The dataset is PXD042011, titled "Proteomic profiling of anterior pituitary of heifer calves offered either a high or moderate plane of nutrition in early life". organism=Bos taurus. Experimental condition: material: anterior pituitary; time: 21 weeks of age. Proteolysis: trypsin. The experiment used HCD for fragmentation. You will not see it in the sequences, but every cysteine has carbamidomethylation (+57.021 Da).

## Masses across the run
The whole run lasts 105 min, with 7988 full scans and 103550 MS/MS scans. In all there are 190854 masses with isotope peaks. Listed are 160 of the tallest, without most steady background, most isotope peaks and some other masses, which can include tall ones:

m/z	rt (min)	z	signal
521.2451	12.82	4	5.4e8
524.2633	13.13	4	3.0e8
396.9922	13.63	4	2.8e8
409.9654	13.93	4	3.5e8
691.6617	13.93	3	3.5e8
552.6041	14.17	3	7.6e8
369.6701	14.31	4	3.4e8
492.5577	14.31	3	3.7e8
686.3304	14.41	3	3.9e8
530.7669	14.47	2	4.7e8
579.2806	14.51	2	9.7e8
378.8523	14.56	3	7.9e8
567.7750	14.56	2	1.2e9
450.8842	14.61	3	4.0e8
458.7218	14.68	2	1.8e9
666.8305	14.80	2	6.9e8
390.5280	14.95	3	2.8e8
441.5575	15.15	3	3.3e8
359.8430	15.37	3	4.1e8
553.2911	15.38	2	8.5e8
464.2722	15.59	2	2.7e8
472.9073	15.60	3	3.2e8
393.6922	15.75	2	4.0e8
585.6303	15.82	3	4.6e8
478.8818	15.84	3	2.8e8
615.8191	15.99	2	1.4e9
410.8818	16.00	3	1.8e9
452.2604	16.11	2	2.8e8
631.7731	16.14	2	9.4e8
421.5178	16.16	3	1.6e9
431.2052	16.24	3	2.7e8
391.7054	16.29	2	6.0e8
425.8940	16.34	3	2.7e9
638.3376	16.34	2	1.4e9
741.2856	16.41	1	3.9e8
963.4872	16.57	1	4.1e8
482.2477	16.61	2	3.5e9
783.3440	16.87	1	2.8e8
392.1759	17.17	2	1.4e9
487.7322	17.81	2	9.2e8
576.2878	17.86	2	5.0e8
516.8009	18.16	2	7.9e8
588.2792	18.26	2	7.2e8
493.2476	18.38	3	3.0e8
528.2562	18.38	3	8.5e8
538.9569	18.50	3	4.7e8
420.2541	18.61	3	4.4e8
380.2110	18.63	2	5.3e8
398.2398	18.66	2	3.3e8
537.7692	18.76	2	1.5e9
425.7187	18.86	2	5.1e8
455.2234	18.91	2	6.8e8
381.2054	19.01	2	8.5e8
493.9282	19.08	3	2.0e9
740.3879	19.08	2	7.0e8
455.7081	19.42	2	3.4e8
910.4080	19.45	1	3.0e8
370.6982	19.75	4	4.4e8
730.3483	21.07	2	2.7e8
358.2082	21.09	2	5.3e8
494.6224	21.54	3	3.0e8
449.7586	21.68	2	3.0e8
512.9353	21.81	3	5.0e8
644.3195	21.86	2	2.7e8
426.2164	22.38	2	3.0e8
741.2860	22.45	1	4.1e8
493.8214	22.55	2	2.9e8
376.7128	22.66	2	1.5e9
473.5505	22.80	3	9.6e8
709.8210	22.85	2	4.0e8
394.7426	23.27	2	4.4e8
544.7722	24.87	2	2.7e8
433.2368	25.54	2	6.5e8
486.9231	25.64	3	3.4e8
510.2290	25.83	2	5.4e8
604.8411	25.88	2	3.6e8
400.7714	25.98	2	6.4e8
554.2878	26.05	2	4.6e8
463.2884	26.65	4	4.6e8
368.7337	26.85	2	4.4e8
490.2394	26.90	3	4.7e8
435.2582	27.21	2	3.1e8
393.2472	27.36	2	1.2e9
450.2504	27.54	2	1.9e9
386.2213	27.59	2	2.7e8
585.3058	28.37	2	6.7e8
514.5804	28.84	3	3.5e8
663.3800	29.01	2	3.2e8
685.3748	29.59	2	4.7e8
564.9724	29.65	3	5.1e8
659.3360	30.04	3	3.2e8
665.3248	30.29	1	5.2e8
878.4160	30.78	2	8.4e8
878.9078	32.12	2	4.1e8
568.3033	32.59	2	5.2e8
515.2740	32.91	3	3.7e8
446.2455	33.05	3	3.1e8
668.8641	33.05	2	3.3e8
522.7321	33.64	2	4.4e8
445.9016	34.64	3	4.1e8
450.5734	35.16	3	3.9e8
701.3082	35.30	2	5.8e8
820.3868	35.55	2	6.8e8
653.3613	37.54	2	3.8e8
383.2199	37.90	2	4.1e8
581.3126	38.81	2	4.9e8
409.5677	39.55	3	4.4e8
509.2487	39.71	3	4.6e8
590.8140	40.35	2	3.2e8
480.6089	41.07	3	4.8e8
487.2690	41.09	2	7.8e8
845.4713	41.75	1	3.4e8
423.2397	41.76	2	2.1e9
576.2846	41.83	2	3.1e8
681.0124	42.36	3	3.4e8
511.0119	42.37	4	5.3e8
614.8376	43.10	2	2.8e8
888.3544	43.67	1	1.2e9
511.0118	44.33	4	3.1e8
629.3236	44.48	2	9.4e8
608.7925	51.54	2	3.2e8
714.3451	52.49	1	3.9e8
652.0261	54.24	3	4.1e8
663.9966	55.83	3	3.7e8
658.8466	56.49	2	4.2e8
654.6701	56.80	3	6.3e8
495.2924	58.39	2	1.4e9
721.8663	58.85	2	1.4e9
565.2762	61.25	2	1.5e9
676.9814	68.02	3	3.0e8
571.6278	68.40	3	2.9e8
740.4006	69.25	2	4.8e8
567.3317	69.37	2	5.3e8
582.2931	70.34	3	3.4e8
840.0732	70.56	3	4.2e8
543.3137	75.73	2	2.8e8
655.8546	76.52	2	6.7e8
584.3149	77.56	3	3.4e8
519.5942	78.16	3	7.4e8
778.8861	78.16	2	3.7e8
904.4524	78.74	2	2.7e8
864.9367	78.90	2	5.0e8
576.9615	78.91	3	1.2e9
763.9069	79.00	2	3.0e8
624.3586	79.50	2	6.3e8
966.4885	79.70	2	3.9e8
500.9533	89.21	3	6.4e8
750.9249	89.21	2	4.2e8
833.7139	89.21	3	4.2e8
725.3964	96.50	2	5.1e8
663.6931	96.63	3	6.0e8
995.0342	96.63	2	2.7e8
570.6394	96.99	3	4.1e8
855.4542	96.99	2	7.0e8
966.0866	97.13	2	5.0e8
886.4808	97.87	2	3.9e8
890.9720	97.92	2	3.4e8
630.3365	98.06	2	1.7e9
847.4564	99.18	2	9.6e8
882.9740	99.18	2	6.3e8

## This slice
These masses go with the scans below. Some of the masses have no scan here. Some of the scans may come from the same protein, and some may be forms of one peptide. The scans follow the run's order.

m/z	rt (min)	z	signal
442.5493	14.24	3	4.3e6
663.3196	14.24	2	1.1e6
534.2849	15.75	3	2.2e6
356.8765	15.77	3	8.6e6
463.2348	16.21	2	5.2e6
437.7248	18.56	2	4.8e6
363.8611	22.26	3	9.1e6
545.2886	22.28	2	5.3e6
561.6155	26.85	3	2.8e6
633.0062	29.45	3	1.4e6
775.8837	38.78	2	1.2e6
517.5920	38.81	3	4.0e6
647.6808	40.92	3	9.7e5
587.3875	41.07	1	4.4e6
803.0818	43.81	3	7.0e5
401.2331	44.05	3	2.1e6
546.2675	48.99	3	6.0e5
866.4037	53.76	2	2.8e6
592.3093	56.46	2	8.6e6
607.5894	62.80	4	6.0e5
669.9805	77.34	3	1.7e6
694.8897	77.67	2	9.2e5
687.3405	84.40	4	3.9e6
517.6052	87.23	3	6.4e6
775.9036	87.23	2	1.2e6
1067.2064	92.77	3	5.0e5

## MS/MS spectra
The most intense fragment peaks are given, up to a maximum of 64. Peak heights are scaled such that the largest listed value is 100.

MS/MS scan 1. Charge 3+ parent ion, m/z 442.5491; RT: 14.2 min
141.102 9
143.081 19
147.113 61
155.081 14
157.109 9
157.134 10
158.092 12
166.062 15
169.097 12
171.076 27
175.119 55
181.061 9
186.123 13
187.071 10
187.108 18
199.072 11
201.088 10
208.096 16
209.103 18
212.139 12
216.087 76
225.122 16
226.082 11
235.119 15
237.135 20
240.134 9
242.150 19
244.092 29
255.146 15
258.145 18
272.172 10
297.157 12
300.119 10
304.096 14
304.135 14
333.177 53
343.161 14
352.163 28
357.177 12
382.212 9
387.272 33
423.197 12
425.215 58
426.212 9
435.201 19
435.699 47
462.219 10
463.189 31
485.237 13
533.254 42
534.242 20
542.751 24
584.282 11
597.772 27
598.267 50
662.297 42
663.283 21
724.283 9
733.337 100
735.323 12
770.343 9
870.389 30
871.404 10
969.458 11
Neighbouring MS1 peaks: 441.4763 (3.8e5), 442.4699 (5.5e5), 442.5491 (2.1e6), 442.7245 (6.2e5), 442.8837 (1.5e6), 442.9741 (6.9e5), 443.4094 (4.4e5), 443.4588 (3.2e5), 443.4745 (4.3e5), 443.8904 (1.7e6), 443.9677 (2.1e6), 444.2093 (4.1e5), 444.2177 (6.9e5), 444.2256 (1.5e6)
Putative peptide: LQDVHAEAEGEK - 99%
Source protein: Interferon-induced protein with tetratricopeptide repeats 5 (IFIT5, Q17QZ9)
Matched peaks: {"y(1)": 147.113, "y(3)": 333.177, "y(4)": 462.219, "y(5)": 533.254, "y(6)": 662.297, "y(7)": 733.337, "y(8)": 870.389, "y(8)^2+": 435.699, "y(9)": 969.458, "y(9)^2+": 485.237, "y(10)^2+": 542.751, "b(2)": 242.150, "b(3)": 357.177, "b(5)^2+": 297.157, "y(2)-18": 258.145, "y(10)-17^2+": 534.242, "y(11)-18^2+": 597.772, "y(11)-17^2+": 598.267, "b(2)-17": 225.122, "internal EG": 187.071, "internal AE": 201.088, "internal HA": 209.103, "internal VH": 237.135, "internal QD": 244.092, "internal QDV": 343.161, "internal DVH": 352.163, "internal DVHA": 423.197}

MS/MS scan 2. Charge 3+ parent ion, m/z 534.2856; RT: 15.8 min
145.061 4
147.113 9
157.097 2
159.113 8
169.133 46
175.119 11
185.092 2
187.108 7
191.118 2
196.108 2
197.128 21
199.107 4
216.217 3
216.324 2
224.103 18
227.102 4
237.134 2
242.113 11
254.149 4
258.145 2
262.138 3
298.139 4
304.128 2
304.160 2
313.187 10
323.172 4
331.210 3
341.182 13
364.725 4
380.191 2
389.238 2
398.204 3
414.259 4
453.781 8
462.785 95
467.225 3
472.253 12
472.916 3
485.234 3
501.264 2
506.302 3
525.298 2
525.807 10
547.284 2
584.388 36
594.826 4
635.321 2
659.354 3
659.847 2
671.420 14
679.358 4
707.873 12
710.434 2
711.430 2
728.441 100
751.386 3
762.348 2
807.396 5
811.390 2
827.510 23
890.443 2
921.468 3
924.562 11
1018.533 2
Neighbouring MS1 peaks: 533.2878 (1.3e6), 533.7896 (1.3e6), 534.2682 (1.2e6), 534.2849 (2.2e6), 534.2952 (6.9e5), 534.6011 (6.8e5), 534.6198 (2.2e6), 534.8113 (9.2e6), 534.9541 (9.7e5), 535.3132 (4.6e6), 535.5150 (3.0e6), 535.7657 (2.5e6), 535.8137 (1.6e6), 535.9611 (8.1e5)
Putative peptide: VSPEAVKKEEELDK - 90%
Source protein: Protein phosphatase 1A (PPM1A, O62829)
Matched peaks: {"y(1)": 147.113, "y(2)": 262.138, "y(6)": 762.348, "y(7)": 890.443, "y(8)": 1018.533, "y(10)^2+": 594.826, "y(11)^2+": 659.354, "y(12)^2+": 707.873, "y(12)^3+": 472.253, "y(13)^2+": 751.386, "b(2)": 187.108, "y(8)-17^2+": 501.264, "a(2)": 159.113}
Probable co-eluting peptide: GSPVGSPALKR [z=2] - b(2) 145.061, y(1) 175.119, b(3) 242.113, b(4) 341.182, b(5) 398.204, b(6) 485.234, y(5) 584.388, y(6) 671.420, y(7) 728.441, y(8) 827.510, y(9) 924.562

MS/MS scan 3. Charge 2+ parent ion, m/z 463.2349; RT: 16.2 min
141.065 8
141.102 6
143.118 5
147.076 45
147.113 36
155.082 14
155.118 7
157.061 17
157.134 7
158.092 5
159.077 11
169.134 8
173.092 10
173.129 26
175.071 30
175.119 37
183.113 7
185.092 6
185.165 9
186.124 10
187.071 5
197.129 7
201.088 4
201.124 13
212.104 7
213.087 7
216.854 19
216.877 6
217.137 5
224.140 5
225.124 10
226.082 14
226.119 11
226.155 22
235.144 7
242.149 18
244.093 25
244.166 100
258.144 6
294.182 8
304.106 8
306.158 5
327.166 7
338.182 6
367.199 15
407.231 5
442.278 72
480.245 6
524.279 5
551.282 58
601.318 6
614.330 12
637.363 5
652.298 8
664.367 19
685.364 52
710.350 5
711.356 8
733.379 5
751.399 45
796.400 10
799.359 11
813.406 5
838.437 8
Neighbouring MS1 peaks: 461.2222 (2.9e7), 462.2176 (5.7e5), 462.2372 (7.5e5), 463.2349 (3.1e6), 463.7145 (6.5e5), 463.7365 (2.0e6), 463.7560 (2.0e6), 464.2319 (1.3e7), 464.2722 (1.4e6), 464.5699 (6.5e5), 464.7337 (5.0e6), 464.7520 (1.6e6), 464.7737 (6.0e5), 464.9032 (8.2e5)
Putative peptide: SSSLSGYPK - 99%
Source protein: Transcription factor A, mitochondrial (TFAM, Q0II87)
Matched peaks: {"y(1)": 147.113, "y(2)": 244.166, "y(3)": 407.231, "y(5)": 551.282, "y(6)": 664.367, "y(7)": 751.399, "y(8)": 838.437, "b(2)": 175.071, "y(2)-18": 226.155, "y(7)-18^2+": 367.199, "b(2)-18": 157.061, "b(3)-18": 244.093, "a(2)": 147.076, "internal SL-28": 173.129, "internal SL-18": 183.113, "internal SL": 201.124, "internal LSG": 258.144}

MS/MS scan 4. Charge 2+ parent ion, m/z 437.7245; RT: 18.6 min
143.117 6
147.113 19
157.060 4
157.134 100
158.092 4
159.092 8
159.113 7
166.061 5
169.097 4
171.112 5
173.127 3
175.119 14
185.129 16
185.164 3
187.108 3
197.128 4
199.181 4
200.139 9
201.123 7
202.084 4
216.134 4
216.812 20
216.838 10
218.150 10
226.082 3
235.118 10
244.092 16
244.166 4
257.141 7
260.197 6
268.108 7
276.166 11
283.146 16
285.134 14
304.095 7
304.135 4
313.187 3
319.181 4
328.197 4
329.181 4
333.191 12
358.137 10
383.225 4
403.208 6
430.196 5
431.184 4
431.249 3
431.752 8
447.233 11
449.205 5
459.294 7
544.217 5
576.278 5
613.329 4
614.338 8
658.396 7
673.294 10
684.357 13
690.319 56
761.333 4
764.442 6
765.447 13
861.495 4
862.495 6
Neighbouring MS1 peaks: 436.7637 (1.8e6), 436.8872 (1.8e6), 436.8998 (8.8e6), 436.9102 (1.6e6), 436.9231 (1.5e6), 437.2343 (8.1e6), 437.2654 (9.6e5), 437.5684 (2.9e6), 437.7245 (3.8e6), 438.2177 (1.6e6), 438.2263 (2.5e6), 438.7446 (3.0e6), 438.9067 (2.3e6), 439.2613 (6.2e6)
Putative peptide: AINENWK - 99%
Source protein: Transcription factor A, mitochondrial (TFAM, Q0II87)
Matched peaks: {"y(1)": 147.113, "y(2)": 333.191, "y(3)": 447.233, "y(4)": 576.278, "y(5)": 690.319, "b(2)": 185.129, "y(5)-17": 673.294, "a(2)": 157.134, "internal NEN": 358.137, "internal NENW": 544.217, "Imm-W": 159.092}

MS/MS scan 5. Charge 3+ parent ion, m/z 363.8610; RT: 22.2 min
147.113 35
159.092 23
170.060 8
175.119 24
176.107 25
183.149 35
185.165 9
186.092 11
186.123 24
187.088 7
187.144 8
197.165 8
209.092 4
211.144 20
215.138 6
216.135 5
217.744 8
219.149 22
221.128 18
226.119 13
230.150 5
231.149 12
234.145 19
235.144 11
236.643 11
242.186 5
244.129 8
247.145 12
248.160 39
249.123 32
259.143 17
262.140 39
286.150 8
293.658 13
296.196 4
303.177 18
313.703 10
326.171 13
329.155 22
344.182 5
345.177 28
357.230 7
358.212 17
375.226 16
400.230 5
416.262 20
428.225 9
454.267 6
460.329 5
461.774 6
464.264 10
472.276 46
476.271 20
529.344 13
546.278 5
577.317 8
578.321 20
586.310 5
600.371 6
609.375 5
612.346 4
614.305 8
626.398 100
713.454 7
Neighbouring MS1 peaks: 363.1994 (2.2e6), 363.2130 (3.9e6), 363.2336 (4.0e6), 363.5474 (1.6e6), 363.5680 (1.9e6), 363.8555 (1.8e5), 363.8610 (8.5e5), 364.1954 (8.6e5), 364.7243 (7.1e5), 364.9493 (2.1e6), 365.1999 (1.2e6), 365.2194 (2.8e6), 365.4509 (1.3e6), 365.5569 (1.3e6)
Putative peptide: GDRVWLESK - 99%
Source protein: Protein HP-25 homolog 2 (Q2KIU3)
Matched peaks: {"y(1)": 147.113, "y(2)": 234.145, "y(4)": 476.271, "b(3)": 329.155, "b(4)": 428.225, "b(5)": 614.305, "y(2)-18": 216.135, "y(3)-18": 345.177, "a(4)": 400.230, "a(5)": 586.310, "Imm-W": 159.092}
Probable co-eluting peptide: KFVIKPIDK [z=3] - y(2) 262.140, y(3) 375.226, y(4) 472.276, y(5) 600.371, y(6) 713.454

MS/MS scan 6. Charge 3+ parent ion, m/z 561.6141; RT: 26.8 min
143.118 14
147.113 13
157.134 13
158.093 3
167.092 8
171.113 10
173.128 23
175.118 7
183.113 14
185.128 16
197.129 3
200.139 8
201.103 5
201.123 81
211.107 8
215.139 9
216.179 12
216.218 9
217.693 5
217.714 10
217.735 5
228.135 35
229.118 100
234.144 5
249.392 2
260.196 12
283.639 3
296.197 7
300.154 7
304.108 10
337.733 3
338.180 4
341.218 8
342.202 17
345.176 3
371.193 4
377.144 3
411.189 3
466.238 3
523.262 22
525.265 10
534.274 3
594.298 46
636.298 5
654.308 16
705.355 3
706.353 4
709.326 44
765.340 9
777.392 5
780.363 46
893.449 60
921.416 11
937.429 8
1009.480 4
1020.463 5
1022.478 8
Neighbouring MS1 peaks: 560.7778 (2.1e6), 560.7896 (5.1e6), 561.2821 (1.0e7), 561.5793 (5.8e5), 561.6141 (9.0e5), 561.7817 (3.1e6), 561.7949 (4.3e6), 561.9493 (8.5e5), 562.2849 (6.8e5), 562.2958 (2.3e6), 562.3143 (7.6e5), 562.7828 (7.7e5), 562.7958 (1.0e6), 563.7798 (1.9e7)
Putative peptide: no confident match

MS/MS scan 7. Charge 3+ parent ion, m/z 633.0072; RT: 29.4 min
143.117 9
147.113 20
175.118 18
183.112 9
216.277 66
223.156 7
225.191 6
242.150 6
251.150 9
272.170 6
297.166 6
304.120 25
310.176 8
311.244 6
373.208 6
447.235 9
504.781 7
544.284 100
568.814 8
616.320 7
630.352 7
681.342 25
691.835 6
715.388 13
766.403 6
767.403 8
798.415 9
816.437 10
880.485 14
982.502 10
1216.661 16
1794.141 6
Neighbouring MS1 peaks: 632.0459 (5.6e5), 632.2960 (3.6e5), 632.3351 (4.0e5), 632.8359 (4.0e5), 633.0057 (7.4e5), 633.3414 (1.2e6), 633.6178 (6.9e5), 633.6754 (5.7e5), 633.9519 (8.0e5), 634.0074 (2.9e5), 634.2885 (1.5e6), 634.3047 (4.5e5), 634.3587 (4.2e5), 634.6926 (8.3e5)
Putative peptide: RPAYGAVTVTSLHPGGSAR - 90%
Source protein: Seizure protein 6 homolog (SEZ6, A0JNA2)
Matched peaks: {"y(1)": 175.118, "y(5)": 447.235, "y(6)": 544.284, "y(7)": 681.342, "y(10)": 982.502, "b(6)": 616.320, "b(7)": 715.388, "b(8)": 816.437, "b(12)": 1216.661, "internal LH-28": 223.156, "internal LH": 251.150}

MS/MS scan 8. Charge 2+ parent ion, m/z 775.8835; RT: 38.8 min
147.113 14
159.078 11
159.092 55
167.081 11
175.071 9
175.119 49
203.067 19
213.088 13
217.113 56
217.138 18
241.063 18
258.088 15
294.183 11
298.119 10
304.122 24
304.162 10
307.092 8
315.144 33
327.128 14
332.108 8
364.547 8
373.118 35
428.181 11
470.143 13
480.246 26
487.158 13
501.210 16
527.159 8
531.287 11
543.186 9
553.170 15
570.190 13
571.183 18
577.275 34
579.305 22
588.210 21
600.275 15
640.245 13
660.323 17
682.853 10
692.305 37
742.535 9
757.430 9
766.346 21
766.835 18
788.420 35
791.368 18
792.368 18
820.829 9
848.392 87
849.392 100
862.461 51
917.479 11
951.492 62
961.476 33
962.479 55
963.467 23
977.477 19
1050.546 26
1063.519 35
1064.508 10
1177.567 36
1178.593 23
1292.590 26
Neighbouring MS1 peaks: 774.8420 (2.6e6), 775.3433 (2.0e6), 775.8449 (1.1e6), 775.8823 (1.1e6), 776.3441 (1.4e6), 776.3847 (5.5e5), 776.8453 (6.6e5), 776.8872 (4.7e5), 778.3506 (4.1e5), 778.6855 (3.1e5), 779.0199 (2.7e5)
Putative peptide: ADWQVYKEEINR - 99%
Source protein: Transcription factor A, mitochondrial (TFAM, Q0II87)
Matched peaks: {"y(1)": 175.119, "y(4)": 531.287, "y(5)": 660.323, "y(6)": 788.420, "y(7)": 951.492, "y(8)": 1050.546, "y(10)^2+": 682.853, "b(4)": 501.210, "b(5)": 600.275, "a(2)": 159.078, "Imm-W": 159.092}
Probable co-eluting peptide: CPDNTLGVDCIER [z=2] - b(2) 258.088, y(2) 304.162, b(3) 373.118, b(4) 487.158, y(4) 577.275, b(5) 588.210, y(5) 692.305, y(6) 791.368, y(7) 848.392, y(8) 961.476

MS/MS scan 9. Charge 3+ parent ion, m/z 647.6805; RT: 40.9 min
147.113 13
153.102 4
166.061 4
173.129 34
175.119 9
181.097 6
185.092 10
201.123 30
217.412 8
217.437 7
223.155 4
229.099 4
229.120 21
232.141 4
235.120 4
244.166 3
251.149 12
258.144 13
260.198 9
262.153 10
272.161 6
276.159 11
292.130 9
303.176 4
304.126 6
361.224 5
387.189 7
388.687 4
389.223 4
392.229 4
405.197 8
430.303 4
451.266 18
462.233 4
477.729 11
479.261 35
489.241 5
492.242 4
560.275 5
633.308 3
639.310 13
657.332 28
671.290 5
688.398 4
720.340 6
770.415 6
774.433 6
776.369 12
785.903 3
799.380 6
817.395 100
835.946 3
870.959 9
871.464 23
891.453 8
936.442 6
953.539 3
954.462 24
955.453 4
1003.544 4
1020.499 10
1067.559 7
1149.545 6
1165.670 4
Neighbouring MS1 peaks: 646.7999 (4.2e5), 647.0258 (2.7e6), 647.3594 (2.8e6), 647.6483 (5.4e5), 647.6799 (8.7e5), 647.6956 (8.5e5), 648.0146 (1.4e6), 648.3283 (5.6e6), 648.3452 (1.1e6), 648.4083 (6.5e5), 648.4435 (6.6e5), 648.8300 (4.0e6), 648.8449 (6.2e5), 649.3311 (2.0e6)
Putative peptide: SIAVTRPNNLVHFTESR - 99%
Source protein: Ubiquitin protein ligase E3 component n-recognin 4 (UBR4, A0AAA9TU63)
Matched peaks: {"y(1)": 175.119, "y(2)": 262.153, "y(4)": 492.242, "y(5)": 639.310, "y(6)": 776.369, "y(6)^2+": 388.687, "y(11)^2+": 657.332, "y(13)^2+": 785.903, "y(15)^2+": 870.959, "b(2)": 201.123, "b(3)": 272.161, "b(11)": 1165.670, "a(2)": 173.129, "a(3)": 244.166}

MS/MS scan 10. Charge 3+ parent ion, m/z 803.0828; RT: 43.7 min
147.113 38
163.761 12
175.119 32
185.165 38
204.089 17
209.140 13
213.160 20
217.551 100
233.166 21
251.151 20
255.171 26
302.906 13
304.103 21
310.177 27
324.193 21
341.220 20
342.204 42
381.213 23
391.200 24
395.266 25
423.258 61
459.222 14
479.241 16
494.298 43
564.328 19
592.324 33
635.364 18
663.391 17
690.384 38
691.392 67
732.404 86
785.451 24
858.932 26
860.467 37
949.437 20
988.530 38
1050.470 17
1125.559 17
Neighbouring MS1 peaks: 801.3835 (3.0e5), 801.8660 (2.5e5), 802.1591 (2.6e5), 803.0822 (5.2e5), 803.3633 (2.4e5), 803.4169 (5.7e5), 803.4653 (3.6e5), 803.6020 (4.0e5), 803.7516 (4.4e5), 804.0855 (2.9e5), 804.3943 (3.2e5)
Putative peptide: LVQNHVPSYPFHQQPPTYVR - 99%
Source protein: Lipase maturation factor 2 (LMF2, A1L504)
Matched peaks: {"y(1)": 175.119, "y(5)": 635.364, "y(6)": 732.404, "y(7)": 860.467, "y(8)": 988.530, "y(14)^2+": 858.932, "b(2)": 213.160, "b(3)": 341.220, "b(5)": 592.324, "b(6)": 691.392, "b(3)-17": 324.193, "a(2)": 185.165, "a(5)": 564.328, "internal VQNH": 479.241}

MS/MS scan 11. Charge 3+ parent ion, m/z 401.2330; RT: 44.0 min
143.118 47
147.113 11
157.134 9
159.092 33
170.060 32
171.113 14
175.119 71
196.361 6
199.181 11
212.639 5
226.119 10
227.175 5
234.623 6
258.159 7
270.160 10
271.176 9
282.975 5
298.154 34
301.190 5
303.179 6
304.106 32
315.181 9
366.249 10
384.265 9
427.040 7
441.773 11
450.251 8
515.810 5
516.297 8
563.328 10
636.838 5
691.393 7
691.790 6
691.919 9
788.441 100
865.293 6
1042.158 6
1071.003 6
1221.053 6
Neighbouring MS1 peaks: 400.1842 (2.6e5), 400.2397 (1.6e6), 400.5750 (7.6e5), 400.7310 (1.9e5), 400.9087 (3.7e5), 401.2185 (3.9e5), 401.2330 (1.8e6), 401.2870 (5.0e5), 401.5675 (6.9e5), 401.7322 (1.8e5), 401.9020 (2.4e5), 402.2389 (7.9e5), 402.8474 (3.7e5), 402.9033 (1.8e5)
Putative peptide: VWKPQLFQR - 99%
Source protein: Large ribosomal subunit protein bL28m (MRPL28, Q2HJJ1)
Matched peaks: {"y(1)": 175.119, "y(2)": 303.179, "y(3)": 450.251, "y(4)": 563.328, "y(5)": 691.393, "y(6)": 788.441, "a(2)": 258.159, "internal PQ": 226.119, "internal WK": 315.181, "Imm-W": 159.092}

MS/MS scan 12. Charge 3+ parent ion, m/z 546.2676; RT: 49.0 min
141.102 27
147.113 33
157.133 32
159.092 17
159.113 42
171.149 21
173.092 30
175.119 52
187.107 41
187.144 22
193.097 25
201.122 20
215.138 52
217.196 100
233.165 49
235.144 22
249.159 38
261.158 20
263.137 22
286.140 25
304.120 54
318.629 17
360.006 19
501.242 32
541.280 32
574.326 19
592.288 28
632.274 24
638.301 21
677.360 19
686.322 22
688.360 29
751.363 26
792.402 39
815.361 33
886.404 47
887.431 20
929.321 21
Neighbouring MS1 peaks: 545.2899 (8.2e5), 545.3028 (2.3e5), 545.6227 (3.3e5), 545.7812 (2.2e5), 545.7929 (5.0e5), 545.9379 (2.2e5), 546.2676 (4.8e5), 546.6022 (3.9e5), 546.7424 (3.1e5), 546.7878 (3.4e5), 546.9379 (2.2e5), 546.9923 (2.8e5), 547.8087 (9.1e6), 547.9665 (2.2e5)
Putative peptide: HSYLHLAENYFSR - 99%
Source protein: Ubiquitin like modifier activating enzyme 7 (UBA7, F6Q4D3)
Matched peaks: {"y(1)": 175.119, "y(5)": 686.322, "y(6)": 815.361, "y(7)": 886.404, "b(4)": 501.242, "b(5)": 638.301}

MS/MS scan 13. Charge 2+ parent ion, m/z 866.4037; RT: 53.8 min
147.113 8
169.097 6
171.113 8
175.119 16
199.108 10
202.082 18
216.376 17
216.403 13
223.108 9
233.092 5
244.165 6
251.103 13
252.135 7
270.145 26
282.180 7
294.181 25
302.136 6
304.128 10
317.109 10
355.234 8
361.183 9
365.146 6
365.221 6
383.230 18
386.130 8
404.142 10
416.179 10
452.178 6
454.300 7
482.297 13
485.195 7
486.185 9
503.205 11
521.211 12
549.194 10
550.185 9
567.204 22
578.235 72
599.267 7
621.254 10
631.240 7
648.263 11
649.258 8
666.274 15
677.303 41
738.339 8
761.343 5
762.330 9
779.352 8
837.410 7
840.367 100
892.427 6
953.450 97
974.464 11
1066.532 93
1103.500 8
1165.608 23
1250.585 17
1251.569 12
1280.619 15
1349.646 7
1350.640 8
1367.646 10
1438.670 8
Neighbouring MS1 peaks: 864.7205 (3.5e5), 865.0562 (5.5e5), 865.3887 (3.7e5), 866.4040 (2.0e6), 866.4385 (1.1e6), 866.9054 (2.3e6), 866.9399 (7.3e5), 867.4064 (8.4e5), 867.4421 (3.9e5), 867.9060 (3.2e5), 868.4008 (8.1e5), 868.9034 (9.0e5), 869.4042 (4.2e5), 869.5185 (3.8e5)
Putative peptide: YSNSDVIIYVGCGER - 99%
Source protein: V-type proton ATPase catalytic subunit A (ATP6V1A, P31404)
Matched peaks: {"y(1)": 175.119, "y(3)": 361.183, "y(4)": 521.211, "y(5)": 578.235, "y(6)": 677.303, "y(7)": 840.367, "y(8)": 953.450, "y(9)": 1066.532, "y(10)": 1165.608, "y(11)": 1280.619, "y(12)": 1367.646, "b(2)": 251.103, "b(3)": 365.146, "b(4)": 452.178, "b(5)": 567.204, "b(6)": 666.274, "b(7)": 779.352, "y(4)-18": 503.205, "y(12)-18": 1349.646, "y(12)-17": 1350.640, "b(2)-18": 233.092, "b(5)-18": 549.194, "b(5)-17": 550.185, "b(6)-18": 648.263, "b(7)-18": 761.343, "b(7)-17": 762.330, "a(2)": 223.108, "internal SN": 202.082, "internal SDV": 302.136, "internal NSD": 317.109, "internal SNSD": 404.142, "internal NSDV": 416.179}
Probable co-eluting peptide: TPALVFEHVNNTDFK [z=2] - y(1) 147.113, b(2) 199.108, b(3) 270.145, y(2) 294.181, b(4) 383.230, b(5) 482.297, y(6) 738.339, y(7) 837.410, y(8) 974.464, y(10) 1250.585

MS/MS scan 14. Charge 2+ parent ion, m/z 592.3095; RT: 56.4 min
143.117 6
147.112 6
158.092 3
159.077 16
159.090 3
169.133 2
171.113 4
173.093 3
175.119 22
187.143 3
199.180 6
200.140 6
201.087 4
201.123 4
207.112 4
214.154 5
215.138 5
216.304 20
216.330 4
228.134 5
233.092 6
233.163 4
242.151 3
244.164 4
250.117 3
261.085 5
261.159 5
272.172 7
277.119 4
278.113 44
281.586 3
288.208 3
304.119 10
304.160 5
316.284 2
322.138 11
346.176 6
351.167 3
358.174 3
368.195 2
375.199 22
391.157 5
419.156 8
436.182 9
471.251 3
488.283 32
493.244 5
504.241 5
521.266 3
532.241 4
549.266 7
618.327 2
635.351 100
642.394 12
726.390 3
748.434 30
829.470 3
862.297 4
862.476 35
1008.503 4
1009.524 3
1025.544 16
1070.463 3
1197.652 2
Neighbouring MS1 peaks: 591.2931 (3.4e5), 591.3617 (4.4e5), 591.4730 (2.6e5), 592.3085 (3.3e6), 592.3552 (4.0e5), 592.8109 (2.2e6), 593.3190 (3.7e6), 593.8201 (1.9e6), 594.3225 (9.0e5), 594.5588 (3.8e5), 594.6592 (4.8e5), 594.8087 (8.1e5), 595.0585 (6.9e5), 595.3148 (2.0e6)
Putative peptide: SAYNIFIAER - 99%
Source protein: Transcription factor A, mitochondrial (TFAM, Q0II87)
Matched peaks: {"y(1)": 175.119, "y(2)": 304.160, "y(3)": 375.199, "y(4)": 488.283, "y(5)": 635.351, "y(6)": 748.434, "y(7)": 862.476, "y(8)": 1025.544, "b(2)": 159.077, "b(3)": 322.138, "b(4)": 436.182, "b(5)": 549.266, "y(1)-17": 158.092, "y(3)-17": 358.174, "y(4)-17": 471.251, "y(5)-17": 618.327, "b(4)-17": 419.156, "b(5)-17": 532.241, "internal AE-28": 173.093, "internal NI-28": 200.140, "internal AE": 201.087, "internal NI": 228.134, "internal IF-28": 233.163, "internal YN-28": 250.117, "internal IF": 261.159, "internal YN": 278.113}

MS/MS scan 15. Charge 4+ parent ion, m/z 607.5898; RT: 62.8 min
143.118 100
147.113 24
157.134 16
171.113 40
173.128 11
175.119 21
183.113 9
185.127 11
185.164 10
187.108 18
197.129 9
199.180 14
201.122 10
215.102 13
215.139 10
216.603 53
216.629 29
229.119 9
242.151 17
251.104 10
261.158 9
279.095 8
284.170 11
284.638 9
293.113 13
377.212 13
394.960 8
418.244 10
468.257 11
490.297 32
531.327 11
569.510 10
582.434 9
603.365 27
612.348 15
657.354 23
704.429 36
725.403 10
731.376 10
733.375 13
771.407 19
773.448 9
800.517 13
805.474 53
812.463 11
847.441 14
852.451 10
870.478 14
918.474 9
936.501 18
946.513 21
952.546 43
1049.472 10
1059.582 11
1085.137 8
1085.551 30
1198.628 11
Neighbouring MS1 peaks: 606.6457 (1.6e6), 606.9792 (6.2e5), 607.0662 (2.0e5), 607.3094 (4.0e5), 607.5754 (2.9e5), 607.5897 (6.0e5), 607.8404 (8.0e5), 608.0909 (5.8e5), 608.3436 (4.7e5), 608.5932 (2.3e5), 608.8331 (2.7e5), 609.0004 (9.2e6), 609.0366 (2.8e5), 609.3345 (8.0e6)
Putative peptide: GLAIQHPATQVLIGTDSITNLHK - 90%
Source protein: Ubiquitin protein ligase E3 component n-recognin 4 (UBR4, A0AAA9TU63)
Matched peaks: {"y(1)": 147.113, "y(2)": 284.170, "y(5)": 612.348, "y(7)": 812.463, "y(10)": 1085.551, "y(11)": 1198.628, "b(2)": 171.113, "b(3)": 242.151, "b(8)-17": 771.407, "a(2)": 143.118}

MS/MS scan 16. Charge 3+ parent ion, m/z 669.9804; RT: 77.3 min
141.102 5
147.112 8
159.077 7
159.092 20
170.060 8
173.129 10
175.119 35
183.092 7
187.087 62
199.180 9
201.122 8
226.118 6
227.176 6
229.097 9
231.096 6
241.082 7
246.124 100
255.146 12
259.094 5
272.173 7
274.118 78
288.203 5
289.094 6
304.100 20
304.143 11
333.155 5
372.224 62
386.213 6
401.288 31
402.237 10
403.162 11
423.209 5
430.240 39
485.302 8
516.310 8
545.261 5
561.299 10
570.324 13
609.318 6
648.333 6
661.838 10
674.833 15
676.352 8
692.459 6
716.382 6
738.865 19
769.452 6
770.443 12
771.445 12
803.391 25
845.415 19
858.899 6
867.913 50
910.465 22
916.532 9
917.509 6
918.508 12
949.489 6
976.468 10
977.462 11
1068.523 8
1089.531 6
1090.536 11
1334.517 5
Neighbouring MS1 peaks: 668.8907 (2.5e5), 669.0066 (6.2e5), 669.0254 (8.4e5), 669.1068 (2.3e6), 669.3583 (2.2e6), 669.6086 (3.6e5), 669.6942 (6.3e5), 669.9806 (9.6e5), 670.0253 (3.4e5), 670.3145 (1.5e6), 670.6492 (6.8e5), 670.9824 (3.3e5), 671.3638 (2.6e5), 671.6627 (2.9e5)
Putative peptide: SWEEQMMEVGREDLIR - 99%
Source protein: Transcription factor A, mitochondrial (TFAM, Q0II87)
Matched peaks: {"y(1)": 175.119, "y(2)": 288.203, "y(3)": 401.288, "y(4)": 516.310, "y(10)^2+": 609.318, "y(11)^2+": 674.833, "y(12)^2+": 738.865, "y(13)^2+": 803.391, "y(14)^2+": 867.913, "b(2)": 274.118, "b(3)": 403.162, "y(14)-18^2+": 858.899, "a(2)": 246.124, "internal LI-28": 199.180, "internal LI": 227.176, "internal EE-28": 231.096, "internal EE-18": 241.082, "internal EE": 259.094, "Imm-W": 159.092}

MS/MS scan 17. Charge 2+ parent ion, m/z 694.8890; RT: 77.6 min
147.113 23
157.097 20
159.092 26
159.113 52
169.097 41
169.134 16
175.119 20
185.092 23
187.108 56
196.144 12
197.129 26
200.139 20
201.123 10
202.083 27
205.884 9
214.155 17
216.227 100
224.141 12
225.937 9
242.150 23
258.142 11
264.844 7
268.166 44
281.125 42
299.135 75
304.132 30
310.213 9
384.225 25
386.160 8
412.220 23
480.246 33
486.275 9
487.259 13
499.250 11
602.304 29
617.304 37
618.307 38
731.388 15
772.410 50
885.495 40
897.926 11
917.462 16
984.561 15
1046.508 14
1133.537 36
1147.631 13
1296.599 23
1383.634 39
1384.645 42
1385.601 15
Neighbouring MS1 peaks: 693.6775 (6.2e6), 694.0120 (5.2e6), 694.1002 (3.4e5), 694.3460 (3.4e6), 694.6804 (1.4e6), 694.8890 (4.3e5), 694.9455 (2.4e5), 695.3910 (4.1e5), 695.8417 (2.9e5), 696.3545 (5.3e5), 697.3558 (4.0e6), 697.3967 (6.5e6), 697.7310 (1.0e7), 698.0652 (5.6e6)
Putative peptide: QLYVLGLPAMQR - 99%
Source protein: Ubiquitin like modifier activating enzyme 7 (UBA7, F6Q4D3)
Matched peaks: {"y(1)": 175.119, "y(5)": 602.304, "y(7)": 772.410, "y(8)": 885.495, "y(9)": 984.561, "y(10)": 1147.631, "b(2)": 242.150, "b(2)-18": 224.141, "b(4)-18": 486.275, "b(4)-17": 487.259, "a(2)": 214.155}

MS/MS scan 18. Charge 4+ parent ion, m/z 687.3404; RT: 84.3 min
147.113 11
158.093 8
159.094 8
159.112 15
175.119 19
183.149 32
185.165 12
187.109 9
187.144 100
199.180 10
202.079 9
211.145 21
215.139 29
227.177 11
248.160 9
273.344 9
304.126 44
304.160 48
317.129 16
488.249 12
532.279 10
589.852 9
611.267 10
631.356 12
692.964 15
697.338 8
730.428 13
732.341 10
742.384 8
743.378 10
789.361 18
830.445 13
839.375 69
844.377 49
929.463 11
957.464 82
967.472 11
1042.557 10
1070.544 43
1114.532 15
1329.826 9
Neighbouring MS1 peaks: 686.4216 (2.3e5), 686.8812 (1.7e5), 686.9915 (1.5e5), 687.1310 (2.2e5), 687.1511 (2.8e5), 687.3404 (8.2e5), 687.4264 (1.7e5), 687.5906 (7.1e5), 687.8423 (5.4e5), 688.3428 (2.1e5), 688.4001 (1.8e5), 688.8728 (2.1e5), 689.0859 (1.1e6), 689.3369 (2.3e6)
Putative peptide: DVERTDGALLVNAMFFKPHWDER - 99%
Source protein: Serpin H1 (SERPINH1, Q2KJH6)
Matched peaks: {"y(1)": 175.119, "y(2)": 304.160, "y(6)": 839.375, "y(7)": 967.472, "y(8)": 1114.532, "y(11)^2+": 732.341, "y(12)^2+": 789.361, "b(8)": 844.377, "b(9)": 957.464, "b(10)": 1070.544, "b(14)^2+": 743.378, "y(1)-17": 158.093, "a(2)": 187.109, "a(9)": 929.463, "internal LL-28": 199.180, "internal LL": 227.177, "internal NAM": 317.129, "Imm-W": 159.094}

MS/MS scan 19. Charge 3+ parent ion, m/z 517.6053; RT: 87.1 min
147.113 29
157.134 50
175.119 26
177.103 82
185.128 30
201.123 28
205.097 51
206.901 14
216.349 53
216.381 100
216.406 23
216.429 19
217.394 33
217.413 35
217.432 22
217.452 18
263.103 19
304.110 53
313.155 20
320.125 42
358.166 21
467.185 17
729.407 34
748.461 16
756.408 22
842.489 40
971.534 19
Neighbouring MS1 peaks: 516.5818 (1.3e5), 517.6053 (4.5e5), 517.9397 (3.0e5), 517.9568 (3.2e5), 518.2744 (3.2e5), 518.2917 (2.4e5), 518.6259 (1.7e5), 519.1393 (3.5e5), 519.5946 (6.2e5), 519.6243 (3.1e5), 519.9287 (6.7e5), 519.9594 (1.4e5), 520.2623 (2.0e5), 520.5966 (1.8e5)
Putative peptide: FGFDIELFQHAVK - 99%
Source protein: Protein HP-25 homolog 2 (Q2KIU3)
Matched peaks: {"y(1)": 147.113, "y(6)": 729.407, "y(7)": 842.489, "y(8)": 971.534, "b(2)": 205.097, "a(2)": 177.103, "internal GFD": 320.125}

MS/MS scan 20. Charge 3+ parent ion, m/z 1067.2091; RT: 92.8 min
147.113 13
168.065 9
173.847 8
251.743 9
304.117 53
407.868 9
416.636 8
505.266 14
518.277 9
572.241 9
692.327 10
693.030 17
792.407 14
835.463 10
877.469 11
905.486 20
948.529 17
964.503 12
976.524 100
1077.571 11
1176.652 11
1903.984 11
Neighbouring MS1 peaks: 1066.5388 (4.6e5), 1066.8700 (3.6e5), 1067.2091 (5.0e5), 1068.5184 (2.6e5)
Putative peptide: NRGTVTYIAPPGNYDTSDVVLELEFEGIK isolated at M+2 - 90%
Source protein: V-type proton ATPase catalytic subunit A (ATP6V1A, P31404)
Matched peaks: {"y(1)": 147.113, "y(7)": 835.463, "y(8)": 964.503, "y(10)": 1176.652, "b(7)": 792.407, "b(8)": 905.486, "b(9)": 976.524, "a(9)": 948.529, "internal DTS": 304.117}

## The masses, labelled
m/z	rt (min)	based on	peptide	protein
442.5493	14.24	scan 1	LQDVHAEAEGEK	IFIT5
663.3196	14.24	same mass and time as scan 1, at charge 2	LQDVHAEAEGEK	IFIT5
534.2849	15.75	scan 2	VSPEAVKKEEELDK	PPM1A
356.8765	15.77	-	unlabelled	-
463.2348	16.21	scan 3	SSSLSGYPK	TFAM
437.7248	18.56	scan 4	AINENWK	TFAM
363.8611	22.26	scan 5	GDRVWLESK	Protein HP-25 homolog 2 (Q2KIU3)
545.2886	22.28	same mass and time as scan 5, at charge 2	GDRVWLESK	Protein HP-25 homolog 2 (Q2KIU3)
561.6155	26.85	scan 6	unlabelled	-
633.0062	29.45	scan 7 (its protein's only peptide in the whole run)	RPAYGAVTVTSLHPGGSAR	SEZ6 (rests on one peptide)
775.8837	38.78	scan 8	ADWQVYKEEINR	TFAM
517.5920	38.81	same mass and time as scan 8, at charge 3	ADWQVYKEEINR	TFAM
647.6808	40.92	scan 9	SIAVTRPNNLVHFTESR	UBR4
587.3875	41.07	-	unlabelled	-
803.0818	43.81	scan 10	LVQNHVPSYPFHQQPPTYVR	LMF2
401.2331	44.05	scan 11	VWKPQLFQR	MRPL28
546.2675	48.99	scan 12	HSYLHLAENYFSR	UBA7
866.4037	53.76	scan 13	YSNSDVIIYVGCGER	ATP6V1A
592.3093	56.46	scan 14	SAYNIFIAER	TFAM
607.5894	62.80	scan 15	GLAIQHPATQVLIGTDSITNLHK	UBR4
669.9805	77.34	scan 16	SWEEQMMEVGREDLIR	TFAM
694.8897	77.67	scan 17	QLYVLGLPAMQR	UBA7
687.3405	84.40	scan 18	DVERTDGALLVNAMFFKPHWDER	SERPINH1
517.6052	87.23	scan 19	FGFDIELFQHAVK	Protein HP-25 homolog 2 (Q2KIU3)
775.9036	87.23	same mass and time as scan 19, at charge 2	FGFDIELFQHAVK	Protein HP-25 homolog 2 (Q2KIU3)
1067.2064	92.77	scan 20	NRGTVTYIAPPGNYDTSDVVLELEFEGIK isolated at M+2	ATP6V1A

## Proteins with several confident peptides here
- Scans 3, 4, 8, 14 and 16: 5 peptides of Transcription factor A, mitochondrial (TFAM, Q0II87). These scans cover residues 43-51, 105-116, 160-169, 184-190 and 217-232 of its 246 residues.
- Scans 5 and 19: 2 peptides of Protein HP-25 homolog 2 (Q2KIU3). These scans cover residues 134-146 and 181-189 of its 215 residues.
- Scans 9 and 15: 2 peptides of Ubiquitin protein ligase E3 component n-recognin 4 (UBR4, A0AAA9TU63). These scans cover residues 2644-2660 and 4793-4815 of its 5248 residues.
- Scans 12 and 17: 2 peptides of Ubiquitin like modifier activating enzyme 7 (UBA7, F6Q4D3). These scans cover residues 18-29 and 878-890 of its 1001 residues.
- Scans 13 and 20: 2 peptides of V-type proton ATPase catalytic subunit A (ATP6V1A, P31404). These scans cover residues 172-200 and 266-280 of its 617 residues.